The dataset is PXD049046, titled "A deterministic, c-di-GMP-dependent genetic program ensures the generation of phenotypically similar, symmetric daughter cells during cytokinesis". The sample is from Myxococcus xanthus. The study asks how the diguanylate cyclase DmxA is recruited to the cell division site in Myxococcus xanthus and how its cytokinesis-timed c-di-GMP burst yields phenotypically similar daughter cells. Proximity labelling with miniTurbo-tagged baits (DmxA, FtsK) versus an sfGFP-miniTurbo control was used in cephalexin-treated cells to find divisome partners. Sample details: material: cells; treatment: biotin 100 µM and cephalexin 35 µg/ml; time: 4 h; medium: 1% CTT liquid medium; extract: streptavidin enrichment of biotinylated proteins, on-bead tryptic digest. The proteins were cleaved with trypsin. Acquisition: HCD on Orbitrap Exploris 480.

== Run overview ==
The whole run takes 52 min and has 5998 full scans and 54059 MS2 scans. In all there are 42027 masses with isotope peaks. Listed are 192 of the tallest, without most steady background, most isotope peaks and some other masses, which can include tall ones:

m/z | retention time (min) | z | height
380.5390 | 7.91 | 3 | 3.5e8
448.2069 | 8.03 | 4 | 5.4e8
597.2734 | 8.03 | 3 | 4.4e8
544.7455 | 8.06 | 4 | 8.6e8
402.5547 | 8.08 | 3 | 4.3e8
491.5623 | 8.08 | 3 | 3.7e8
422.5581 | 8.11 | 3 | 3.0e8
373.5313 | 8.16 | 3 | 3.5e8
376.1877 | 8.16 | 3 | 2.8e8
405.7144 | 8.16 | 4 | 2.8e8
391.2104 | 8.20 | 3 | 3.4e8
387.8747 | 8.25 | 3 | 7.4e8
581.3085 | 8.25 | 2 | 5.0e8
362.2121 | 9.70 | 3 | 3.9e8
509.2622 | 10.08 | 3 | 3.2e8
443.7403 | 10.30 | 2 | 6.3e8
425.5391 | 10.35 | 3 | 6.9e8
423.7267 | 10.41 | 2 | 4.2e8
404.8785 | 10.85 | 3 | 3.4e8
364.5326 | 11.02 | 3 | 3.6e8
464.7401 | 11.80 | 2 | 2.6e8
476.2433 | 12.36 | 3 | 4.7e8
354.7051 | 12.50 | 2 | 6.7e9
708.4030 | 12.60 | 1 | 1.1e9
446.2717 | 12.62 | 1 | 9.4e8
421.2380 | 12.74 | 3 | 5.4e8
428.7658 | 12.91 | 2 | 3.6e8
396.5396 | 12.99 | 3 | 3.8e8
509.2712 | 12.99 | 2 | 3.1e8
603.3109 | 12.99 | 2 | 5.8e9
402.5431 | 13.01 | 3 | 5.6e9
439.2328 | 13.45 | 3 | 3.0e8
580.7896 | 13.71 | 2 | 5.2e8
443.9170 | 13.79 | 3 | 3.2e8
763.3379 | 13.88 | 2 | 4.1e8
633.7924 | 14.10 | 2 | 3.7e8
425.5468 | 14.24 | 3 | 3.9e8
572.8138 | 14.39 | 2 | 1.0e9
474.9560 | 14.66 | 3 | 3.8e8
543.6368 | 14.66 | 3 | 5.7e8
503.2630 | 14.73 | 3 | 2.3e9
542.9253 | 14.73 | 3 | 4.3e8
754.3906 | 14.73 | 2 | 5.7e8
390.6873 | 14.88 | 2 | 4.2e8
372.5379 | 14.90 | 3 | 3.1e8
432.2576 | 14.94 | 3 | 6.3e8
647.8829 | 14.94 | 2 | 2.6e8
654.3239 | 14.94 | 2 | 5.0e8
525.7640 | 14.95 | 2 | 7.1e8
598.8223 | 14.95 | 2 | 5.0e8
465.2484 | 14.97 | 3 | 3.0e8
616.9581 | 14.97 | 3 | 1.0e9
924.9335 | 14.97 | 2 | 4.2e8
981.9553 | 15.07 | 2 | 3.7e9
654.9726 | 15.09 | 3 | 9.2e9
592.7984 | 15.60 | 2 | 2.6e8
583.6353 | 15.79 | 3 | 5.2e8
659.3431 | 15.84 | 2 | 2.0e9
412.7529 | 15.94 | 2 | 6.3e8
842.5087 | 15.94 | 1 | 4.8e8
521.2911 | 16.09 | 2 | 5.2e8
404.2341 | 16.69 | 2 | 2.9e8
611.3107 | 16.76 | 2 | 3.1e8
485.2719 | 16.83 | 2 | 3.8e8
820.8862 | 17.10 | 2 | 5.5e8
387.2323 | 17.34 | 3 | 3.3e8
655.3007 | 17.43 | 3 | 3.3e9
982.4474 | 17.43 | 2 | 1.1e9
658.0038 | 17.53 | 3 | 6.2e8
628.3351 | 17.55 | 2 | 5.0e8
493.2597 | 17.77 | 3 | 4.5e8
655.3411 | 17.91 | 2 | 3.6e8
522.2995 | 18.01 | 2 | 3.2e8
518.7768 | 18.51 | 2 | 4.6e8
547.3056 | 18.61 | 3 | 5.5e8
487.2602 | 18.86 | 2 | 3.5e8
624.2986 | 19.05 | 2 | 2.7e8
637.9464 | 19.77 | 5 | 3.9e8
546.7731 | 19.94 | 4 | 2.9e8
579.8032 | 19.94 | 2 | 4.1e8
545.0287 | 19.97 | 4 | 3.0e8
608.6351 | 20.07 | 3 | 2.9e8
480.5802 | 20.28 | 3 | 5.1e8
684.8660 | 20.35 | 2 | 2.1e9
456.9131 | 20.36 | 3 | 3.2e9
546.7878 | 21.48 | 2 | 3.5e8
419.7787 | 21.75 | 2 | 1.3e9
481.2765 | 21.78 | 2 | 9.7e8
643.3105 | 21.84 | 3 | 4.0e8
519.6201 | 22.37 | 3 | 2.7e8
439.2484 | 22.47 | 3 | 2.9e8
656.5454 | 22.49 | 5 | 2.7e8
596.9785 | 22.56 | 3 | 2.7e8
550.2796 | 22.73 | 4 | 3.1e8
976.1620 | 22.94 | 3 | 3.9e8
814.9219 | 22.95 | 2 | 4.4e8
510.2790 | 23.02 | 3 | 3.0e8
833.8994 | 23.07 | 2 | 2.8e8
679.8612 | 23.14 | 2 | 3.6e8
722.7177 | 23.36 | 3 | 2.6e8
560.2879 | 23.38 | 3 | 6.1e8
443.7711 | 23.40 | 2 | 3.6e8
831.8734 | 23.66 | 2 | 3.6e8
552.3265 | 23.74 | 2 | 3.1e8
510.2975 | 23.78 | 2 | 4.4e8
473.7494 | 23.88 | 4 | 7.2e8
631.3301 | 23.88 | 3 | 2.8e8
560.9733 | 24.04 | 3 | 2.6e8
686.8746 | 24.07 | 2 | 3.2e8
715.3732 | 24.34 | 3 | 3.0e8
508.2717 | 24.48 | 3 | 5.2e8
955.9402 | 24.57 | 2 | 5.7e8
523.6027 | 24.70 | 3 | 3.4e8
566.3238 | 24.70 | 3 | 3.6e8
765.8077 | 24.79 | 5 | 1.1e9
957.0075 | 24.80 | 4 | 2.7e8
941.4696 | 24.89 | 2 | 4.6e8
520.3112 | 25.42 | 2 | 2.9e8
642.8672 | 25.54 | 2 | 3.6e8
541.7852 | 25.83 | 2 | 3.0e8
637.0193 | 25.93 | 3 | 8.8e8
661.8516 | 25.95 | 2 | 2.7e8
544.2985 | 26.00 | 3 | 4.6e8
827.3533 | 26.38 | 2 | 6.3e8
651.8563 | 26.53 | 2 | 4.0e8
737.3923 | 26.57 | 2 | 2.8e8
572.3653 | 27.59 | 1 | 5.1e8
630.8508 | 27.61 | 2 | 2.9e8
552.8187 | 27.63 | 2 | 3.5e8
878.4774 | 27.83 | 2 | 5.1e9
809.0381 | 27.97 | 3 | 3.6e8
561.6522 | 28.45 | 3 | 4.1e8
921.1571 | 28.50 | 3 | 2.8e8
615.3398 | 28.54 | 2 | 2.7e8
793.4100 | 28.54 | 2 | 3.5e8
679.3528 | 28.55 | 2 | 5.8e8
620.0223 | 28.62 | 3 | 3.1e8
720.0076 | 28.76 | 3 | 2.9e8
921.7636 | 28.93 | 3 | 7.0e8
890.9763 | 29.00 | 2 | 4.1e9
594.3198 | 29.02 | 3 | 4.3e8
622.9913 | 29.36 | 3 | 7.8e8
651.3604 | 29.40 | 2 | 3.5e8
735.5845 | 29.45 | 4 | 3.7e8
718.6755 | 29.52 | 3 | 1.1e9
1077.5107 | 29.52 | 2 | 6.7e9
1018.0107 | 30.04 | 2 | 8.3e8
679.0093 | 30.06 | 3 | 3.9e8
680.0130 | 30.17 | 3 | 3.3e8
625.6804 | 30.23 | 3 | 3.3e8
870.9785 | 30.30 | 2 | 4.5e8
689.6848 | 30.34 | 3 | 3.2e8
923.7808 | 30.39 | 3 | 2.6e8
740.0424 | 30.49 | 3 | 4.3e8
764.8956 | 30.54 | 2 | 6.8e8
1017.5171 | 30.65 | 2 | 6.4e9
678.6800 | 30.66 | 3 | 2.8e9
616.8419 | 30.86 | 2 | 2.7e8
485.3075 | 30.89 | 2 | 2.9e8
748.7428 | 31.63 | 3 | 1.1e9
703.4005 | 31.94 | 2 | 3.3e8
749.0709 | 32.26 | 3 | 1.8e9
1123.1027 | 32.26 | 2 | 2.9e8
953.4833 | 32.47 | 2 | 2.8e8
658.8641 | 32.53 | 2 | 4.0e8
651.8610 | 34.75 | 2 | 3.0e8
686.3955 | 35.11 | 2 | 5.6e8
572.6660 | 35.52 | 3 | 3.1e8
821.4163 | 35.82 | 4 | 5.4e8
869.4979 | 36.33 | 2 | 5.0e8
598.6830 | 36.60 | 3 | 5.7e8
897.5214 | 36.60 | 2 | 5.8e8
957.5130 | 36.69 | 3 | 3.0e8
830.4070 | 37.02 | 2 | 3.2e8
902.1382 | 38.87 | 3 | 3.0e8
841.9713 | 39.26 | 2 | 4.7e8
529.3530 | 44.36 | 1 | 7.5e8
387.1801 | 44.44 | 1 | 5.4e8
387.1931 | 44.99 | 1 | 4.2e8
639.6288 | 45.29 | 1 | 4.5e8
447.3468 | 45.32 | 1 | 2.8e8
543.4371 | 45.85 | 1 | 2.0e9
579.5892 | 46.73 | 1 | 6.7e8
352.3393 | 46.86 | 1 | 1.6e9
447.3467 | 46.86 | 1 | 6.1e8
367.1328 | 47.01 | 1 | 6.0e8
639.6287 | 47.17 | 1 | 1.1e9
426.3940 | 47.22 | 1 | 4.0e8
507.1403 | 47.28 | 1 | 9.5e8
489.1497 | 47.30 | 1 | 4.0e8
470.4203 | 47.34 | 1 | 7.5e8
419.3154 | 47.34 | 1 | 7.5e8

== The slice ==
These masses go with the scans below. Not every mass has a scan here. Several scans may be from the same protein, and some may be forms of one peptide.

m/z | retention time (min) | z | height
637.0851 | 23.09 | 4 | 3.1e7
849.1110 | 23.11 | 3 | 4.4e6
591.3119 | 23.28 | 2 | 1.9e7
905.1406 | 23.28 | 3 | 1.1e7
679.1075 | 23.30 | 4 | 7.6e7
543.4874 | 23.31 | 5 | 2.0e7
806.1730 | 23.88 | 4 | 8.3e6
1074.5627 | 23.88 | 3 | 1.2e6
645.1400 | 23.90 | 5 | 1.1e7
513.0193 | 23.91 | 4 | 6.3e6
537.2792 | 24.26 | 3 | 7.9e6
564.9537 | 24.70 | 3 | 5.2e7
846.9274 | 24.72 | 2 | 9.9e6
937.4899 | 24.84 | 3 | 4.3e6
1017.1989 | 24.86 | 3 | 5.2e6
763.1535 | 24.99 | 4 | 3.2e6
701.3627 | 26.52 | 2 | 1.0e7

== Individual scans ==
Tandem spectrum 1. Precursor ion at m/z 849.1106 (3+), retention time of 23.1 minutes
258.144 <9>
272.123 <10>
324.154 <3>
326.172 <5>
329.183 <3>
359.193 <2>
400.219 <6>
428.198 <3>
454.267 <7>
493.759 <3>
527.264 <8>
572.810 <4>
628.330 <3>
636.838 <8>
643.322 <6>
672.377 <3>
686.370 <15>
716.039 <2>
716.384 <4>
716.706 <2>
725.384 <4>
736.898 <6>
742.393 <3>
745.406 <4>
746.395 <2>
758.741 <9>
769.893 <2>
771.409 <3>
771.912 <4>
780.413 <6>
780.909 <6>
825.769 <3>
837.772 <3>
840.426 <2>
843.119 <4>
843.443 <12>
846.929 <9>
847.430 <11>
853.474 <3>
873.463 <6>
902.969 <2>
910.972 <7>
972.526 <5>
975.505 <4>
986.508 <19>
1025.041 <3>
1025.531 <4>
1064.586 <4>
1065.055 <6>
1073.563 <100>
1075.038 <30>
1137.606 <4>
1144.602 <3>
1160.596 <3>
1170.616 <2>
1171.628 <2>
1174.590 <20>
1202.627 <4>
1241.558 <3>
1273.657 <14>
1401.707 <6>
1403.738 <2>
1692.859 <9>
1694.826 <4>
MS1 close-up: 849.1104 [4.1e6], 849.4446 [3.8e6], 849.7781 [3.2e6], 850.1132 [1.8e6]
Sequence: AAEKPVEKPGHQVTSPFVGTFYR
Assignment confidence: secure
Fragment annotation: y10 1174.59; y8 986.51; b13²⁺ 686.37; y11 1273.66; precursor-NH3³⁺ 843.44; y15²⁺ iso1 847.43; b3 272.12; y15 1692.86; int EK 258.14; y20³⁺ 758.74; y15²⁺ 846.93; b12²⁺ 636.84; int EKPV 454.27; y16²⁺ 910.97; b15²⁺ iso1 780.91; y19-NH3²⁺ 1065.06; b4 400.22; b15²⁺ 780.41; y12 1401.71; y5 643.32; b14²⁺ 736.90; int PVE 326.17; b7 725.38; b11²⁺ 572.81; y20²⁺ 1137.61; b15-H2O²⁺ iso1 771.91; y17²⁺ 975.51; precursor-H2O³⁺ 843.12; y8²⁺ 493.76; y6 742.39; int AEK 329.18; b15-H2O²⁺ 771.41; b8 853.47; b11 1144.60; y18²⁺ 1025.04; b12-NH3²⁺ 628.33; y13²⁺ 769.89

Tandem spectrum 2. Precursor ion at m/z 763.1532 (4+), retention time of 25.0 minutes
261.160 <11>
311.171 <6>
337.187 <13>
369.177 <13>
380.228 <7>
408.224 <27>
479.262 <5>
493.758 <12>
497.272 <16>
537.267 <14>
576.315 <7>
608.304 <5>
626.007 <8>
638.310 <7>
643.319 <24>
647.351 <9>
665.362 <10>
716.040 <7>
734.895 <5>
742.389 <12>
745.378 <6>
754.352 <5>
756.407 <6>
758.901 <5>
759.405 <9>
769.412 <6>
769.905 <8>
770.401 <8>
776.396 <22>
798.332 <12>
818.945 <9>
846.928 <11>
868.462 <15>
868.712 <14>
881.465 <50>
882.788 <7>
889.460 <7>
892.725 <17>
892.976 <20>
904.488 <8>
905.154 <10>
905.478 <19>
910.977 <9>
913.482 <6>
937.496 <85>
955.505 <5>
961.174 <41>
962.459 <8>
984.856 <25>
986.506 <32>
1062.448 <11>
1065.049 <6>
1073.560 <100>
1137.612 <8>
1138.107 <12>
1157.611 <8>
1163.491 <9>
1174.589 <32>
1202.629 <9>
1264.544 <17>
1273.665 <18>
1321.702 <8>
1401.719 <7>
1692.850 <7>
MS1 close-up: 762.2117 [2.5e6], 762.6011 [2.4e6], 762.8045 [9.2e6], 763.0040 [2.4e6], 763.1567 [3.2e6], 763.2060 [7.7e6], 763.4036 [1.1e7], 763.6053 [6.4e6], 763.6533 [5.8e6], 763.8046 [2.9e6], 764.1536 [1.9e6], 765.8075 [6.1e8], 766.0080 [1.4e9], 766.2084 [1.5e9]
Relative to scan 1, the neutral mass is about 504.27 Da heavier. Shared peaks include that scan's y8²⁺, y10, y11, y12, y15, y15²⁺, y16²⁺ and y20²⁺. Moved by the same mass: that scan's b3 to 776.40 (b9 here), b4 to 904.49 (b10 here).
Sequence: PAAPAPAAEKPVEKPGHQVTSPFVGTFYR
Assignment confidence: secure
Fragment annotation: y26³⁺ 937.50; y24³⁺ 881.47; y27³⁺ 961.17; y8 986.51; y10 1174.59; b5 408.22; y28³⁺ 984.86; y5 643.32; b9 776.40; y11 1273.67; int PAAEK 497.27; y9²⁺ 537.27; int PAAE 369.18; b4 337.19; y8²⁺ 493.76; y6 742.39; y20²⁺ iso1 1138.11; y15²⁺ 846.93; y25³⁺ 905.15; y16²⁺ 910.98; b8 647.35; y24²⁺ 1321.70; b10 904.49; b19³⁺ 626.01; y20²⁺ 1137.61; b7 576.32; y15 1692.85; y19³⁺ 716.04; y12 1401.72; y7 889.46; a5 380.23; int AAPA 311.17; y19-NH3²⁺ 1065.05; b16²⁺ 756.41; precursor-NH3⁴⁺ 758.90

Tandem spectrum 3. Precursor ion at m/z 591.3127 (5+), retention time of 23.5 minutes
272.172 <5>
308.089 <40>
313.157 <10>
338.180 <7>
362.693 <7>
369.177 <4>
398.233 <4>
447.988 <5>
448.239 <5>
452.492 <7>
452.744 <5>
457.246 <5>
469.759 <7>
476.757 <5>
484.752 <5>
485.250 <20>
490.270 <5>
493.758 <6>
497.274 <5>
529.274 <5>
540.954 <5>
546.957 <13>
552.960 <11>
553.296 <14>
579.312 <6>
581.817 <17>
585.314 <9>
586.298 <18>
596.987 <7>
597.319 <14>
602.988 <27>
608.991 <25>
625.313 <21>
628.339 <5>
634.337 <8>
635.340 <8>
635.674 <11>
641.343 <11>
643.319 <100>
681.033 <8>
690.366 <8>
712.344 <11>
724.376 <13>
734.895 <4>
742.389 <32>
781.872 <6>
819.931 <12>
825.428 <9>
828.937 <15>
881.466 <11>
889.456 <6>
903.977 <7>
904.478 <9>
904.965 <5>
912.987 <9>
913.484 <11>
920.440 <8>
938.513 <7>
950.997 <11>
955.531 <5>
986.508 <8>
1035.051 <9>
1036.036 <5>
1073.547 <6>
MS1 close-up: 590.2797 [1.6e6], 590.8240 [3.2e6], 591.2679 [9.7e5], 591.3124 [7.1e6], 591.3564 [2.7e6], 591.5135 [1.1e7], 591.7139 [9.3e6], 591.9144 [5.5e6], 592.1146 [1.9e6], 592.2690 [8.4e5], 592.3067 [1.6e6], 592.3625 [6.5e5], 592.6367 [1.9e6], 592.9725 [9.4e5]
Against scan 2, the neutral mass is about 97.06 Da lighter. Recurring here: that scan's y5, y6, y7, y8, y8²⁺ and y24³⁺.
Sequence: AAPAPAAEKPVEKPGHQVTSPFVGTFYR
Assignment confidence: probable
Fragment annotation: y5 643.32; y6 742.39; y5-H2O 625.31; y3 485.25; y4 586.30; y6-H2O 724.38; y24³⁺ 881.47; y5-H2O²⁺ 313.16; y22³⁺ 825.43; b10 904.48; y8 986.51; y6-H2O²⁺ 362.69; y2 338.18; y8²⁺ 493.76; y7 889.46; y9 1073.55; y8-H2O²⁺ 484.75; int PAAEK 497.27; b10²⁺ 452.74; int PAAE 369.18

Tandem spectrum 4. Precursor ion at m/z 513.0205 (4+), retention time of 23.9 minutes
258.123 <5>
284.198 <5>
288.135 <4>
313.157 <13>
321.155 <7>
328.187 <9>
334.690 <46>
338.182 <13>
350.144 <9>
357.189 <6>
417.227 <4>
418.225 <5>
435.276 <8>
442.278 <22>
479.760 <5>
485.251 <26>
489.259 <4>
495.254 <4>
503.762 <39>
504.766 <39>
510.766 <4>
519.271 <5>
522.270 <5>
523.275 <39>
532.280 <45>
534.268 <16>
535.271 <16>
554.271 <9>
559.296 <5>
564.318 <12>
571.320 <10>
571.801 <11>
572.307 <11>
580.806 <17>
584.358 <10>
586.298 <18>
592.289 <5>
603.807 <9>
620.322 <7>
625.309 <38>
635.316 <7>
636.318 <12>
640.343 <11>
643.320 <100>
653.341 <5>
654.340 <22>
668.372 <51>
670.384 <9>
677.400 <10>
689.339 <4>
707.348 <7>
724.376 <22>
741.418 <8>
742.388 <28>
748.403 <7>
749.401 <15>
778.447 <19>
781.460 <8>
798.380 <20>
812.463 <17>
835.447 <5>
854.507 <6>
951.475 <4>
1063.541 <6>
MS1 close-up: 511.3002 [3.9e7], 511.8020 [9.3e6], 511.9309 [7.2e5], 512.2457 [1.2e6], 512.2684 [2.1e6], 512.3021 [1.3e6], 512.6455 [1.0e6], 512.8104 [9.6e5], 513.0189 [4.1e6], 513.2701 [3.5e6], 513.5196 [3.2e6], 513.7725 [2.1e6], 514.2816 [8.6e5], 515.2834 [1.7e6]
Against scan 1, this peptide measures about 496.26 Da lighter. Recurring here: that scan's y5 and y6. Moved by the same mass, divided by the ion's charge: that scan's b15²⁺ to 532.28 (b10²⁺ here).
Sequence: VEKPGHQVTSPFVGTFYR
Assignment confidence: probable
Fragment annotation: y5 643.32; b10²⁺ 532.28; b10-H2O²⁺ 523.28; y5-H2O 625.31; y6 742.39; y3 485.25; y6-H2O 724.38; b12²⁺ 654.34; y4 586.30; b11²⁺ 580.81; y2 338.18; y5-H2O²⁺ 313.16; b11-H2O²⁺ iso1 572.31; b11-H2O²⁺ 571.80; y2-NH3 321.16; int PGHQV 519.27; b15³⁺ 522.27; b9-H2O²⁺ 479.76

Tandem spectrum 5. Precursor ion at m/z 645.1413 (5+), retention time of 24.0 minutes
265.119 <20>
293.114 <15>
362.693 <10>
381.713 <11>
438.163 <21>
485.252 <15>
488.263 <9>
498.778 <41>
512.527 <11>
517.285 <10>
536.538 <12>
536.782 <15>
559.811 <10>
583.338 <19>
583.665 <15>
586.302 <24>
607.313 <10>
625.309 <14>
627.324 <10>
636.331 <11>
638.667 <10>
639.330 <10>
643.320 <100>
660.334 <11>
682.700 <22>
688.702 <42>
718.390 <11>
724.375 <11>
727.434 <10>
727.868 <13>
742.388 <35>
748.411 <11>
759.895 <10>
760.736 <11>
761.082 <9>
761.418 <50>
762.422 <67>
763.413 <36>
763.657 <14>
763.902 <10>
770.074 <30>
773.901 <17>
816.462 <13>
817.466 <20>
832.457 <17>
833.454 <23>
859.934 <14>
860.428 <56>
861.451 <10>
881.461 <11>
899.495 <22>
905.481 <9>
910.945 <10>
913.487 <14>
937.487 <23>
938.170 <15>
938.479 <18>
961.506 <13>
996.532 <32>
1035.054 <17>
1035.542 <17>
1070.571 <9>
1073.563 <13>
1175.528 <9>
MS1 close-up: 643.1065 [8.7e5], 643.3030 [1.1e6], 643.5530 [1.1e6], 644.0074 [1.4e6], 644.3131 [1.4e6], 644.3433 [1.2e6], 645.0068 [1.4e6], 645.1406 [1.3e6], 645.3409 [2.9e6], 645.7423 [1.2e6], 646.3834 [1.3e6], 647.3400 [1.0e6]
Relative to scan 2, the neutral mass is about 172.09 Da heavier. The peaks in common include that scan's y5, y6, y24³⁺ and y26³⁺. Shifted by that mass: scan 2's b7 to 748.41 (b9 here).
Sequence: ATPAAPAPAAEKPVEKPGHQVTSPFVGTFYR
Assignment confidence: probable
Fragment annotation: y5 643.32; y6 742.39; y4 586.30; y26³⁺ 937.49; b18-H2O²⁺ 833.45; y3 485.25; y5-H2O 625.31; y9 1073.56; b9 748.41; y6-H2O 724.38; y24³⁺ 881.46; y6-H2O²⁺ 362.69

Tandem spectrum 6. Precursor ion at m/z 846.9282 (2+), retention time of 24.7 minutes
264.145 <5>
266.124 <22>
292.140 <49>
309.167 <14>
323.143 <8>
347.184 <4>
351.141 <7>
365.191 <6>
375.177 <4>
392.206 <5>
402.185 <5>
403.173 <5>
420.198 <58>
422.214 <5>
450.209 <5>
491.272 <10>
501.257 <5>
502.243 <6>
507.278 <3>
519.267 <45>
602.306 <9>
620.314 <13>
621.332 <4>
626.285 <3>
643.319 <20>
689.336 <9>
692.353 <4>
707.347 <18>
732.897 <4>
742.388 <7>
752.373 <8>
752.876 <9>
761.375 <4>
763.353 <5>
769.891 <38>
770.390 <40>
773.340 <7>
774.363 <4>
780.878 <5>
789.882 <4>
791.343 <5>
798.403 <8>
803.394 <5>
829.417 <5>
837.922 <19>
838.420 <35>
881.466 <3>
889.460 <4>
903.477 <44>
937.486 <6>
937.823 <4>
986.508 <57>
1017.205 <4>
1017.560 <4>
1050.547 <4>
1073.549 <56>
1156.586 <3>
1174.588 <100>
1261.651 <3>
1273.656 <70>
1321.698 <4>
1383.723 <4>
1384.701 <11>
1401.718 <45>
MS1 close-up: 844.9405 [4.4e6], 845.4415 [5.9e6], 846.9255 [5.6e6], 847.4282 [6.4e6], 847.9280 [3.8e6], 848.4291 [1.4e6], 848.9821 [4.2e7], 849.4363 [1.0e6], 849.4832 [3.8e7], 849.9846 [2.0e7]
Against scan 1, this peptide measures about 852.47 Da lighter. Recurring here: scan 1's y5, y6, y8, y10, y11, y12 and y13²⁺. Shifted by that mass: scan 1's b11 to 292.14 (b3 here).
Sequence: PGHQVTSPFVGTFYR
Assignment confidence: secure
Fragment annotation: y10 1174.59; y11 1273.66; b4 420.20; y8 986.51; y9 1073.55; b3 292.14; y12 1401.72; b5 519.27; y13²⁺ iso1 770.39; y13²⁺ 769.89; precursor-NH3²⁺ 838.42; int HQ 266.12; y5 643.32; precursor-H2O²⁺ 837.92; b7 707.35; b6 620.31; a5 491.27; b6-H2O 602.31; b7-H2O 689.34; int GHQ 323.14; y14²⁺ 798.40; y6 742.39; b5-NH3 502.24; int HQV 365.19; int GHQV 422.21; b4-NH3 403.17; a3 264.15; b4-H2O 402.19; a4 392.21; b5-H2O 501.26; y13-NH3²⁺ 761.38; y12-H2O²⁺ 692.35; y14-NH3²⁺ 789.88; y7 889.46; y10-H2O 1156.59

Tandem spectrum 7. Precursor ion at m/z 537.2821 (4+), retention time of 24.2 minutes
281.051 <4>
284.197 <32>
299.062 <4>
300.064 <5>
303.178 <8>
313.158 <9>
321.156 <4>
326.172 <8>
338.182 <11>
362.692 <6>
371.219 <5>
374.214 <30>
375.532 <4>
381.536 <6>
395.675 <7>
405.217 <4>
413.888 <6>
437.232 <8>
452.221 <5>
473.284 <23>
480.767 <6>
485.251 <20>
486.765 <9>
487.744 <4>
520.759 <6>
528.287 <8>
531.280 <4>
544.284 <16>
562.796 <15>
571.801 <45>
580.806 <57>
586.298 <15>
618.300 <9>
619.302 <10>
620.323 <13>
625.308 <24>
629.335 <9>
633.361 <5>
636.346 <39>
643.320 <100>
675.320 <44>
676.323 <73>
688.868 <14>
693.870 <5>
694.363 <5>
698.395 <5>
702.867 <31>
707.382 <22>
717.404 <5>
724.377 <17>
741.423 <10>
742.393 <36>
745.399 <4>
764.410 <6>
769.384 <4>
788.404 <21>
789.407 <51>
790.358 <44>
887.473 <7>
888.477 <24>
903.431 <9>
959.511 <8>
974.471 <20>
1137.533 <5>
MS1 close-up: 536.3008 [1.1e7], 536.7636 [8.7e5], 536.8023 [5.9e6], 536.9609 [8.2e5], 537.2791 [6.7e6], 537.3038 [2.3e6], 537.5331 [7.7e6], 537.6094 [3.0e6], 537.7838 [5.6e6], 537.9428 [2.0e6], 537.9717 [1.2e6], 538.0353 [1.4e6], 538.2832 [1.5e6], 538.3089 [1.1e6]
Against scan 4, the neutral mass is about 97.05 Da heavier. Recurring here: scan 4's y2, y3, y4, y5 and y6. Shifted by that mass, divided by the ion's charge: that scan's b10²⁺ to 580.81 (b11²⁺ here), b11²⁺ to 629.34 (b12²⁺ here), b12²⁺ to 702.87 (b13²⁺ here).
Sequence: PVEKPGHQVTSPFVGTFYR
Assignment confidence: secure
Fragment annotation: y5 643.32; b11²⁺ 580.81; b11-H2O²⁺ 571.80; y6 742.39; b13²⁺ 702.87; y5-H2O 625.31; y3 485.25; y6-H2O 724.38; y4 586.30; b12-H2O²⁺ 620.32; y2 338.18; y5-H2O²⁺ 313.16; b12²⁺ 629.34; b9²⁺ 486.77; b8²⁺ 437.23; b3 326.17; b10-H2O²⁺ 528.29; y6-H2O²⁺ 362.69; a7 717.40; y2-NH3 321.16; b7 745.40

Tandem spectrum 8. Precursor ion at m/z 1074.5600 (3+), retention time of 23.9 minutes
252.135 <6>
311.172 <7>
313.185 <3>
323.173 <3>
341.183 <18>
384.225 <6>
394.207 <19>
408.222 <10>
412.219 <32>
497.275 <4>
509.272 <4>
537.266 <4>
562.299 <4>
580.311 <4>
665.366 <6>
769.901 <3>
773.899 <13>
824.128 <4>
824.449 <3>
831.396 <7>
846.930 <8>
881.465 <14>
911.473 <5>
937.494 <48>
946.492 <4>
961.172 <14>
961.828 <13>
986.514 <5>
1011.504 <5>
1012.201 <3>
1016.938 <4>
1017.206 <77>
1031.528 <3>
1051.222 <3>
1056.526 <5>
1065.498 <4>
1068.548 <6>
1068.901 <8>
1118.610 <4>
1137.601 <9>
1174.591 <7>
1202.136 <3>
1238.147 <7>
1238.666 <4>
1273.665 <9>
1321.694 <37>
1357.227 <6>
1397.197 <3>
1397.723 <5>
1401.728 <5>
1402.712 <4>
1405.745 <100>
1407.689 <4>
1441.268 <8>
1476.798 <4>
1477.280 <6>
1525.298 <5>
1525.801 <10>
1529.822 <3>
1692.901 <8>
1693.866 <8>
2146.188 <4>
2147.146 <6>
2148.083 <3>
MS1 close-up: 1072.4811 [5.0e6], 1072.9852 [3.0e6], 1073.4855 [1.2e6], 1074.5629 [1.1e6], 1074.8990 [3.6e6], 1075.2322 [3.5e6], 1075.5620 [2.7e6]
Compared with scan 2, this peptide measures about 172.07 Da heavier. The peaks in common include scan 2's y8, y9²⁺, y10, y11, y15²⁺, y20²⁺ and y24²⁺. Moved by the same mass: that scan's b4 to 509.27 (b6 here), b5 to 580.31 (b7 here).
Sequence: ATPAAPAPAAEKPVEKPGHQVTSPFVGTFYR
Assignment confidence: secure
Fragment annotation: y26²⁺ 1405.75; y29³⁺ 1017.21; y24²⁺ 1321.69; b5 412.22; b5-H2O 394.21; b4 341.18; y29²⁺ iso1 1525.80; y20²⁺ 1137.60; y11 1273.67; y15²⁺ 846.93; precursor-NH3³⁺ 1068.90; y27²⁺ 1441.27; y10 1174.59; int AAPA 311.17; precursor-H2O³⁺ 1068.55; y25²⁺ 1357.23; b3-H2O 252.14; a5 384.23; y9-NH3 1056.53; y29²⁺ 1525.30; y8 986.51; b15 1401.73; b7 580.31; b7-H2O 562.30; y28²⁺ 1476.80; b23²⁺ 1118.61; b6 509.27; int PAAEK 497.28; y9²⁺ 537.27; y26-NH3²⁺ 1397.20; y21²⁺ 1202.14; y13²⁺ 769.90; a4 313.19; b16 1529.82; b4-H2O 323.17

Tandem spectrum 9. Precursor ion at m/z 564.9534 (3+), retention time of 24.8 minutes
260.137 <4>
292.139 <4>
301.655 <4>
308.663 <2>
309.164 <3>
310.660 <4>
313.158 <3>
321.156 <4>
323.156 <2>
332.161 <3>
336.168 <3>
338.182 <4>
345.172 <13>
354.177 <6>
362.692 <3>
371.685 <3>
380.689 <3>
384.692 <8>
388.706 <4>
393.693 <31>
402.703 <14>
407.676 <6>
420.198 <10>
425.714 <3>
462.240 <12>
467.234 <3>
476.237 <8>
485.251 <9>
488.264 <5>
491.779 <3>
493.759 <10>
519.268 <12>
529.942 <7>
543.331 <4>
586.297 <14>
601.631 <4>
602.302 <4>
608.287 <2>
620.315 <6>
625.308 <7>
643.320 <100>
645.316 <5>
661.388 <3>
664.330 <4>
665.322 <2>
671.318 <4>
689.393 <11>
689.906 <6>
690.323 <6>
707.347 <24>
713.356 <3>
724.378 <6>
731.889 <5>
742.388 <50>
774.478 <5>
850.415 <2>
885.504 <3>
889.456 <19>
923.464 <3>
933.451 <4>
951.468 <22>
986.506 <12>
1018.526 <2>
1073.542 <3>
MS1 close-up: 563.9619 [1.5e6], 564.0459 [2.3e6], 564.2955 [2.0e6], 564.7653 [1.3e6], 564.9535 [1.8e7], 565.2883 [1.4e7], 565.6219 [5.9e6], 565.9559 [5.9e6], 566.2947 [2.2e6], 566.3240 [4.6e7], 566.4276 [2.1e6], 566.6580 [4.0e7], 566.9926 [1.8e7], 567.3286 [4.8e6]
The same neutral mass as scan 6, at another charge and at about the same time. The peaks in common include that scan's b5, b6, b7, y5, y6, y7, y8 and y9.
Sequence: PGHQVTSPFVGTFYR
Assignment confidence: secure
Fragment annotation: y5 643.32; y6 742.39; b7 707.35; b9 951.47; y7 889.46; b8²⁺ 402.70; y4 586.30; b7-H2O²⁺ 345.17; y8 986.51; b5 519.27; b4 420.20; y8²⁺ 493.76; y3 485.25; b9²⁺ 476.24; y5-H2O 625.31; b7²⁺ 354.18; y6-H2O 724.38; b6 620.32; b7-NH3 690.32; b6-H2O 602.30; b6-H2O²⁺ 301.66; y2 338.18; y2-NH3 321.16; b3 292.14; b9-H2O 933.45; b6²⁺ 310.66; b5²⁺ 260.14; y6-H2O²⁺ 362.69; y9 1073.54; y5-H2O²⁺ 313.16; b9-H2O²⁺ 467.23; int SPF 332.16

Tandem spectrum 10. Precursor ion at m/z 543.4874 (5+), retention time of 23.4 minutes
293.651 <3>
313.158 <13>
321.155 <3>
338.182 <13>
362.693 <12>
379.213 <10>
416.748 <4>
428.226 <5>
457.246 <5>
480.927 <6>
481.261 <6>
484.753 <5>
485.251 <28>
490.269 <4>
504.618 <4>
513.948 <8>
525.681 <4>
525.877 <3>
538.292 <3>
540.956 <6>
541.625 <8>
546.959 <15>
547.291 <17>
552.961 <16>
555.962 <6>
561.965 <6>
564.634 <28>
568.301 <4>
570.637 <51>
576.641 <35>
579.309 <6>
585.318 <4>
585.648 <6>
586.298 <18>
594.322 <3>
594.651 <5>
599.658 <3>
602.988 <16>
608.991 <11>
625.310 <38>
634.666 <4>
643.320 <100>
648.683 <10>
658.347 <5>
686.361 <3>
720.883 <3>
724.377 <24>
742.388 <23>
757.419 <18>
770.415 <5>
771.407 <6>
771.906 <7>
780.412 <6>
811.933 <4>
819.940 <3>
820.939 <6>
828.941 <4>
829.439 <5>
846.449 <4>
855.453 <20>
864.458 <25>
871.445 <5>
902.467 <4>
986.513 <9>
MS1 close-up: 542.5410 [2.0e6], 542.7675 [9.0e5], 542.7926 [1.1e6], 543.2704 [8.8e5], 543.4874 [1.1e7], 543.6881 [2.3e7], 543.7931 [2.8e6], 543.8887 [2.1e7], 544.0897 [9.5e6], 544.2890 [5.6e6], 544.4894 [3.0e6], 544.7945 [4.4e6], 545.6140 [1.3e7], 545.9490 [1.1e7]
Relative to scan 1, the neutral mass is about 168.09 Da heavier. Recurring here: scan 1's y5, y6 and y8. Moved by the same mass, divided by the ion's charge: scan 1's b12²⁺ to 720.88 (b14²⁺ here), b13²⁺ to 770.42 (b15²⁺ here), b14²⁺ to 820.94 (b16²⁺ here), b15²⁺ to 864.46 (b17²⁺ here).
Sequence: APAAEKPVEKPGHQVTSPFVGTFYR
Assignment confidence: probable
Fragment annotation: y5 643.32; y5-H2O 625.31; b17³⁺ 576.64; y3 485.25; b17²⁺ 864.46; y6-H2O 724.38; y6 742.39; b17-H2O²⁺ 855.45; y4 586.30; y5-H2O²⁺ 313.16; y2 338.18; y6-H2O²⁺ 362.69; b18³⁺ 608.99; y8 986.51; b15³⁺ 513.95; b14³⁺ iso1 481.26; b14³⁺ 480.93; b16²⁺ 820.94; b15²⁺ 770.42; y7-H2O 871.45; y8-H2O²⁺ 484.75; b16-H2O²⁺ 811.93; y16-NH3²⁺ 902.47; int PAAEKP 594.32; b14²⁺ 720.88; y2-NH3 321.16; y4²⁺ 293.65

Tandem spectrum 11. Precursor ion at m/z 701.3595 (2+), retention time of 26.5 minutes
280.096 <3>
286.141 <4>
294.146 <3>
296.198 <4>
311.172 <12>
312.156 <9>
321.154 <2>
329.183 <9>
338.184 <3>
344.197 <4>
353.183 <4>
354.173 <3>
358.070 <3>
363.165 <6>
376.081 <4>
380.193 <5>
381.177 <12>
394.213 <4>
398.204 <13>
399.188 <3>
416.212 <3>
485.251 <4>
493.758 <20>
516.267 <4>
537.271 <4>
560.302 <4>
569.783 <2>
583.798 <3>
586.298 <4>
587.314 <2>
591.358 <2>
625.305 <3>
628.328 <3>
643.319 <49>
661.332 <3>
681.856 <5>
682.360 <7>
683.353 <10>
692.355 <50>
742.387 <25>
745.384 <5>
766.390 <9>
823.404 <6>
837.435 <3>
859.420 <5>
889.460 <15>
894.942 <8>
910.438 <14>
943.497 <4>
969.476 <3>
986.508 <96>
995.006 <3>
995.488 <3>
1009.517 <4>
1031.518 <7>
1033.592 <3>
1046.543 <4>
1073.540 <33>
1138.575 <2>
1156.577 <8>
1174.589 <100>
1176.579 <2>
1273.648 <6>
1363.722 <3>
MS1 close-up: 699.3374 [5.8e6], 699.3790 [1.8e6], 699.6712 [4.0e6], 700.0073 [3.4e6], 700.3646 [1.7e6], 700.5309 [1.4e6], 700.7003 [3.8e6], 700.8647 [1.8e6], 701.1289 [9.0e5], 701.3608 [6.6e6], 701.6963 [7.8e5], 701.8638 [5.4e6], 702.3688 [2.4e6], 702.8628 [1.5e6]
Compared with scan 9, the neutral mass is about 291.13 Da lighter. Shared peaks include that scan's y3, y4, y5, y6, y7, y8, y8²⁺ and y9. Shifted by that mass: scan 9's b6 to 329.18 (b3 here), b7 to 416.21 (b4 here).
Sequence: QVTSPFVGTFYR
Assignment confidence: secure
Fragment annotation: y10 1174.59; y8 986.51; precursor-H2O²⁺ 692.36; y5 643.32; y9 1073.54; y6 742.39; y8²⁺ 493.76; y7 889.46; b4-H2O 398.20; b3-H2O 311.17; b3 329.18; b3-NH3 312.16; y10-H2O 1156.58; y11 1273.65; int PFV 344.20; y4 586.30; y3 485.25; y9²⁺ 537.27; int TSP 286.14; b4 416.21; b4-NH3 399.19; y2 338.18; y11-H2O²⁺ 628.33; y8-NH3 969.48; y5-H2O 625.31; y2-NH3 321.15

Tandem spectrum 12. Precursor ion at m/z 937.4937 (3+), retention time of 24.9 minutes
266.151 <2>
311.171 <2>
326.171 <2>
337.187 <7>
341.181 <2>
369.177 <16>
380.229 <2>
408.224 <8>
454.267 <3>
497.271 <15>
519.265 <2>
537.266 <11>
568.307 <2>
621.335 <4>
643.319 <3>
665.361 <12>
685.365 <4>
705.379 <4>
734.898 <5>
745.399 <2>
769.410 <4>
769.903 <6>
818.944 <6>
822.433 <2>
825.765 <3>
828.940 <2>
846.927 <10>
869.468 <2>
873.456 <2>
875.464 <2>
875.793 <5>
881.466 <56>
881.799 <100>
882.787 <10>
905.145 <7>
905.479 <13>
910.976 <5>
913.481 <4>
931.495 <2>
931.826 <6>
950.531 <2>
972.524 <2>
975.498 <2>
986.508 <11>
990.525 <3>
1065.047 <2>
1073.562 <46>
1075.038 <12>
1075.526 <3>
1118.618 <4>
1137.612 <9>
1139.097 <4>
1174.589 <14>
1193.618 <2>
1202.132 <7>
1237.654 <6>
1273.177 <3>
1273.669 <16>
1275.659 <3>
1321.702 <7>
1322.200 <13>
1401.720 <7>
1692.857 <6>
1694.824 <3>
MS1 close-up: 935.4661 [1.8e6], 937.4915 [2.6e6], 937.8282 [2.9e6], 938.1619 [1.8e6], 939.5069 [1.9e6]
Relative to scan 10, this peptide measures about 97.06 Da heavier. Shared peaks include that scan's y5 and y8. Shifted by that mass, divided by the ion's charge: scan 10's b14²⁺ to 769.41 (b15²⁺ here), b15²⁺ to 818.94 (b16²⁺ here), b16²⁺ to 869.47 (b17²⁺ here).
Sequence: PAPAAEKPVEKPGHQVTSPFVGTFYR
Assignment confidence: secure
Fragment annotation: y24³⁺ iso1 881.80; y24³⁺ 881.47; int PAAE 369.18; y11 1273.67; int PAAEK 497.27; y10 1174.59; y25³⁺ iso1 905.48; y24²⁺ iso1 1322.20; b7 665.36; y8 986.51; b6 537.27; y15²⁺ 846.93; y20²⁺ 1137.61; b5 408.22; b4 337.19; y21²⁺ 1202.13; y12 1401.72; y25³⁺ 905.15; y24²⁺ 1321.70; precursor-NH3³⁺ 931.83; y15 1692.86; b16²⁺ 818.94; y22²⁺ 1237.65; y16²⁺ 910.98; b15²⁺ 769.41; b14²⁺ 705.38; b11 1118.62; y5 643.32; y23²⁺ 1273.18; b10 990.53; int EKPV 454.27; b17²⁺ 869.47; precursor-H2O³⁺ 931.50; b3 266.15; a5 380.23; y19-NH3²⁺ 1065.05; b10-H2O 972.52; int PVE 326.17; y21-NH3²⁺ 1193.62; int APAA 311.17; int PGHQV 519.27; y17²⁺ 975.50

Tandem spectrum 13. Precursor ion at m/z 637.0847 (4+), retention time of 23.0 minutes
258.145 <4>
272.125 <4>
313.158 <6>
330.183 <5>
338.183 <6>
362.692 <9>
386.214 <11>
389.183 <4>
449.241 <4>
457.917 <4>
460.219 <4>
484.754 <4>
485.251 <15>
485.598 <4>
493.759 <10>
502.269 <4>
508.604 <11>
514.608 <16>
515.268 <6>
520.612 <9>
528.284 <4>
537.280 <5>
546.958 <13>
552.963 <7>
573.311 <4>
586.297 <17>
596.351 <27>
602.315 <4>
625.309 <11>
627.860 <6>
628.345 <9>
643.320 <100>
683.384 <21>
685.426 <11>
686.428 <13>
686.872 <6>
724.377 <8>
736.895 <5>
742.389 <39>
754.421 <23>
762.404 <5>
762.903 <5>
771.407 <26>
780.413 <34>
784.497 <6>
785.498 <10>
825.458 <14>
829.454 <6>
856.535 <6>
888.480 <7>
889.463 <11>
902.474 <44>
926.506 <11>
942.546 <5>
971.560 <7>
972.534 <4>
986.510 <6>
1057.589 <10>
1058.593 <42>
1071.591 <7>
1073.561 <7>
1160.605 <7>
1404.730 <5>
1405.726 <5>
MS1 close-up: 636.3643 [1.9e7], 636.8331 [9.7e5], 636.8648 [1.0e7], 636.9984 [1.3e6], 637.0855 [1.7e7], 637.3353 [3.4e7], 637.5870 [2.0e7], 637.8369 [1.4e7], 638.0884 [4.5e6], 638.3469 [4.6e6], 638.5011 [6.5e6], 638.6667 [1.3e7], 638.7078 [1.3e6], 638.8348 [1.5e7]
The same neutral mass as scan 1, at another charge and at about the same time. Shared peaks include that scan's b3, b14²⁺, b15²⁺, y5, y6, y8 and y8²⁺.
Sequence: AAEKPVEKPGHQVTSPFVGTFYR
Assignment confidence: secure
Fragment annotation: y5 643.32; b17²⁺ 902.47; y6 742.39; b15²⁺ 780.41; b15-H2O²⁺ 771.41; y4 586.30; y3 485.25; y7 889.46; y5-H2O 625.31; y8²⁺ 493.76; b15³⁺ 520.61; y6-H2O²⁺ 362.69; y6-H2O 724.38; b16³⁺ 552.96; y8 986.51; y2 338.18; y5-H2O²⁺ 313.16; y9²⁺ 537.28; b14²⁺ 736.90; b3 272.13; y8-H2O²⁺ 484.75; int PFVGT 502.27; b13³⁺ 457.92; int EK 258.15

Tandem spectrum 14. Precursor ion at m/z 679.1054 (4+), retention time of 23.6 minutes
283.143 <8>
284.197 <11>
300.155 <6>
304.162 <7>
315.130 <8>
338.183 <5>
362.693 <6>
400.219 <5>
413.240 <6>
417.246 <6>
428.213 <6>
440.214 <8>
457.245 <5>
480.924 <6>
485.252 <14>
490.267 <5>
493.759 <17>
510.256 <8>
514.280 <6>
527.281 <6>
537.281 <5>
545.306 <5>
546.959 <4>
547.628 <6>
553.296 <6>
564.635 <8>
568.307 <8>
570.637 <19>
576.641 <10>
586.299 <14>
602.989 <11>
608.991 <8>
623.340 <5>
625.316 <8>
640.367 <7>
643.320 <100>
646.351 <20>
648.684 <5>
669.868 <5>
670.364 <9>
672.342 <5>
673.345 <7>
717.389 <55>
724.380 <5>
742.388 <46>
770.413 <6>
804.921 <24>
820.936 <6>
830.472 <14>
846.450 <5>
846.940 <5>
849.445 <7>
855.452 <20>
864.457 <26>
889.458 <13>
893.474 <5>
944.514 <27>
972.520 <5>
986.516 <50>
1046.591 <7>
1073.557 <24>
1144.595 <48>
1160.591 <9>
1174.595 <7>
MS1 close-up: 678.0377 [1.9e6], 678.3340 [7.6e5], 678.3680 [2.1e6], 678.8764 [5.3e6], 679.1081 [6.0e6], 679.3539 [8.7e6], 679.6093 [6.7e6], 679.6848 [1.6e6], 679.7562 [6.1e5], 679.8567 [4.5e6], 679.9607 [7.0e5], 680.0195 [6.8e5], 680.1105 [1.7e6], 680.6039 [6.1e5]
The same neutral mass as scan 10, in a different charge state and at about the same time. The peaks in common include that scan's b17³⁺, b18³⁺, y2, y3, y4, y5, y6 and y8.
Sequence: APAAEKPVEKPGHQVTSPFVGTFYR
Assignment confidence: secure
Fragment annotation: y5 643.32; y8 986.52; y6 742.39; b17²⁺ 864.46; b17-H2O²⁺ 855.45; y8²⁺ 493.76; y4 586.30; y3 485.25; y7 889.46; b17³⁺ 576.64; b18³⁺ 608.99; b6 568.31; y5-H2O 625.32; b5 440.21; y10 1174.60; b14³⁺ 480.92; b15²⁺ 770.41; b16³⁺ 547.63; y6-H2O²⁺ 362.69; b16²⁺ 820.94; y6-H2O 724.38; y2 338.18; y9²⁺ 537.28; int AAEK 400.22; b9 893.47

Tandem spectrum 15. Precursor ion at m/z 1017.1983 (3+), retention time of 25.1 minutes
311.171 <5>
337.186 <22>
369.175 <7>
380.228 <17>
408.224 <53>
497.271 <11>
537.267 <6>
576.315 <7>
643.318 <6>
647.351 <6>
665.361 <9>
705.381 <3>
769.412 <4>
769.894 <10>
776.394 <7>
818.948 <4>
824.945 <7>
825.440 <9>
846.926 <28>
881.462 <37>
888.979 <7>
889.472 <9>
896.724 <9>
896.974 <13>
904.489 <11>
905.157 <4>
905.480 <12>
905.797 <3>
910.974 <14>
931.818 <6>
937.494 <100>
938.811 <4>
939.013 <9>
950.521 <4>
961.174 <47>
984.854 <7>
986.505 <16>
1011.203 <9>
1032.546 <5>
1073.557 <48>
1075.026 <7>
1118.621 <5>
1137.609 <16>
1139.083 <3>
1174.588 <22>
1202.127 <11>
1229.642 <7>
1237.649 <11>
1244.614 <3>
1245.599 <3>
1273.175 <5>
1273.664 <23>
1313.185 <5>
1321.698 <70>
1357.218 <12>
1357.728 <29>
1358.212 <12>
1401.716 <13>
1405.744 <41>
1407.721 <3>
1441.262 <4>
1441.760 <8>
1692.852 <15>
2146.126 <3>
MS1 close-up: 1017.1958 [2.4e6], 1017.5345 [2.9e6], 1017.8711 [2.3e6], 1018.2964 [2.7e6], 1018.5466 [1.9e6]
The same neutral mass as scan 2, at another charge and at about the same time. Shared peaks include that scan's y15, y15²⁺, y16²⁺, y20²⁺, y24²⁺, y26³⁺, y27³⁺ and y28³⁺.
Sequence: PAAPAPAAEKPVEKPGHQVTSPFVGTFYR
Assignment confidence: secure
Fragment annotation: y26³⁺ 937.49; y24²⁺ 1321.70; b5 408.22; y9 1073.56; y27³⁺ 961.17; y26²⁺ 1405.74; b14 1357.73; y15²⁺ 846.93; y11 1273.66; y10 1174.59; b4 337.19; a5 380.23; y8 986.51; y20²⁺ 1137.61; y15 1692.85; y16²⁺ 910.97; y12 1401.72; y25²⁺ 1357.22; y22²⁺ 1237.65; int PAAEK 497.27; b10 904.49; y21²⁺ 1202.13; y13²⁺ 769.89; y7 889.47; b17²⁺ iso1 825.44; precursor-H2O³⁺ 1011.20; y27²⁺ iso1 1441.76; b9 776.39; b18²⁺ 888.98; y28³⁺ 984.85; b17²⁺ 824.95; b7 576.32; int PAAE 369.18; b13 1229.64; y9²⁺ 537.27; b8 647.35; y5 643.32; int AAPA 311.17; y24-NH3²⁺ 1313.19; y23²⁺ 1273.18; b21²⁺ 1032.55; y27²⁺ 1441.26; y19 2146.13

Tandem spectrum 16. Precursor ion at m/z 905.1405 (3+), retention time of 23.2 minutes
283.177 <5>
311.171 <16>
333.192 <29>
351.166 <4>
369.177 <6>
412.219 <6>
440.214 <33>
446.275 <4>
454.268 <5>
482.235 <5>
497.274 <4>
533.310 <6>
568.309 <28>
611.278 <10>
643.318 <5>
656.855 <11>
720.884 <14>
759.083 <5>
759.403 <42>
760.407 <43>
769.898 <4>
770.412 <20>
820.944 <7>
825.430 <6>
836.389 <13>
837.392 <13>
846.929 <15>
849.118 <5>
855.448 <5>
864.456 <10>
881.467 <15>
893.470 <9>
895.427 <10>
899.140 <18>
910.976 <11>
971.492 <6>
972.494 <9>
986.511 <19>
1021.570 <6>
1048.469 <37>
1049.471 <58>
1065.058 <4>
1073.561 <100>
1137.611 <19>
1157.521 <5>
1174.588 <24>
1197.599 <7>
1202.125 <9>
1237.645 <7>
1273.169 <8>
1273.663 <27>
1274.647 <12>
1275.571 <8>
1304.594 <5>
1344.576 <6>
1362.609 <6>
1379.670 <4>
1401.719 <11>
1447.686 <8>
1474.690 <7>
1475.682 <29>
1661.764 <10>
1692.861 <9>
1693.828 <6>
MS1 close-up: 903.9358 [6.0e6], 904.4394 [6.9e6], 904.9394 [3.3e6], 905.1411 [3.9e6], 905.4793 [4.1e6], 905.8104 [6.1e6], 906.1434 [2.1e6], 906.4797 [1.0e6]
The same neutral mass as scan 10, in a different charge state and at about the same time. Shared peaks include that scan's b14²⁺, b15²⁺, b16²⁺, b17²⁺, y5 and y8.
Sequence: APAAEKPVEKPGHQVTSPFVGTFYR
Assignment confidence: secure
Fragment annotation: b5 440.21; b6 568.31; y11 1273.66; y10 1174.59; b15²⁺ 770.41; y8 986.51; y20²⁺ 1137.61; precursor-H2O³⁺ 899.14; b4 311.17; y15²⁺ 846.93; y24³⁺ 881.47; b14²⁺ 720.88; b13²⁺ 656.86; y16²⁺ 910.98; y12 1401.72; b17²⁺ 864.46; y15 1692.86; b9 893.47; y21²⁺ 1202.13; y23²⁺ 1273.17; b16²⁺ 820.94; y22²⁺ 1237.65; int PAAE 369.18; y22³⁺ 825.43; b10 1021.57; a5 412.22; y23³⁺ 849.12; a4 283.18; y5 643.32; int EKPV 454.27; b17-H2O²⁺ 855.45; y19-NH3²⁺ 1065.06; int PAAEK 497.27; y13²⁺ 769.90

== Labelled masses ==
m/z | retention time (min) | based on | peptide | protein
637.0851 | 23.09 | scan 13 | AAEKPVEKPGHQVTSPFVGTFYR | accB
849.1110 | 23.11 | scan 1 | AAEKPVEKPGHQVTSPFVGTFYR | accB
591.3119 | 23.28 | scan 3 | AAPAPAAEKPVEKPGHQVTSPFVGTFYR | accB
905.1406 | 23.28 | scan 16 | APAAEKPVEKPGHQVTSPFVGTFYR | accB
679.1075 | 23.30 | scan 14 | APAAEKPVEKPGHQVTSPFVGTFYR | accB
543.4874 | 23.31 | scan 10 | APAAEKPVEKPGHQVTSPFVGTFYR | accB
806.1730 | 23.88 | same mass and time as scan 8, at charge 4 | ATPAAPAPAAEKPVEKPGHQVTSPFVGTFYR | accB
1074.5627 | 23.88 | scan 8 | ATPAAPAPAAEKPVEKPGHQVTSPFVGTFYR | accB
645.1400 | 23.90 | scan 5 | ATPAAPAPAAEKPVEKPGHQVTSPFVGTFYR | accB
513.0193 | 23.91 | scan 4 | VEKPGHQVTSPFVGTFYR | accB
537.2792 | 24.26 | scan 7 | PVEKPGHQVTSPFVGTFYR | accB
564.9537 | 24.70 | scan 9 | PGHQVTSPFVGTFYR | accB
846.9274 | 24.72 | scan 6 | PGHQVTSPFVGTFYR | accB
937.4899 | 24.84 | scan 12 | PAPAAEKPVEKPGHQVTSPFVGTFYR | accB
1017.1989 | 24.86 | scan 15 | PAAPAPAAEKPVEKPGHQVTSPFVGTFYR | accB
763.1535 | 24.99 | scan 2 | PAAPAPAAEKPVEKPGHQVTSPFVGTFYR | accB
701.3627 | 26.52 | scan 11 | QVTSPFVGTFYR | accB

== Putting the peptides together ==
- Scans 1, 2, 3, 4, 5, 6, 7, 8, 9, 10, 11, 12, 13, 14, 15 and 16: 10 peptides of Biotin carboxyl carrier protein of acetyl-CoA carboxylase (accB, Q1D0B8). These scans cover residues 104-134 of its 199 residues.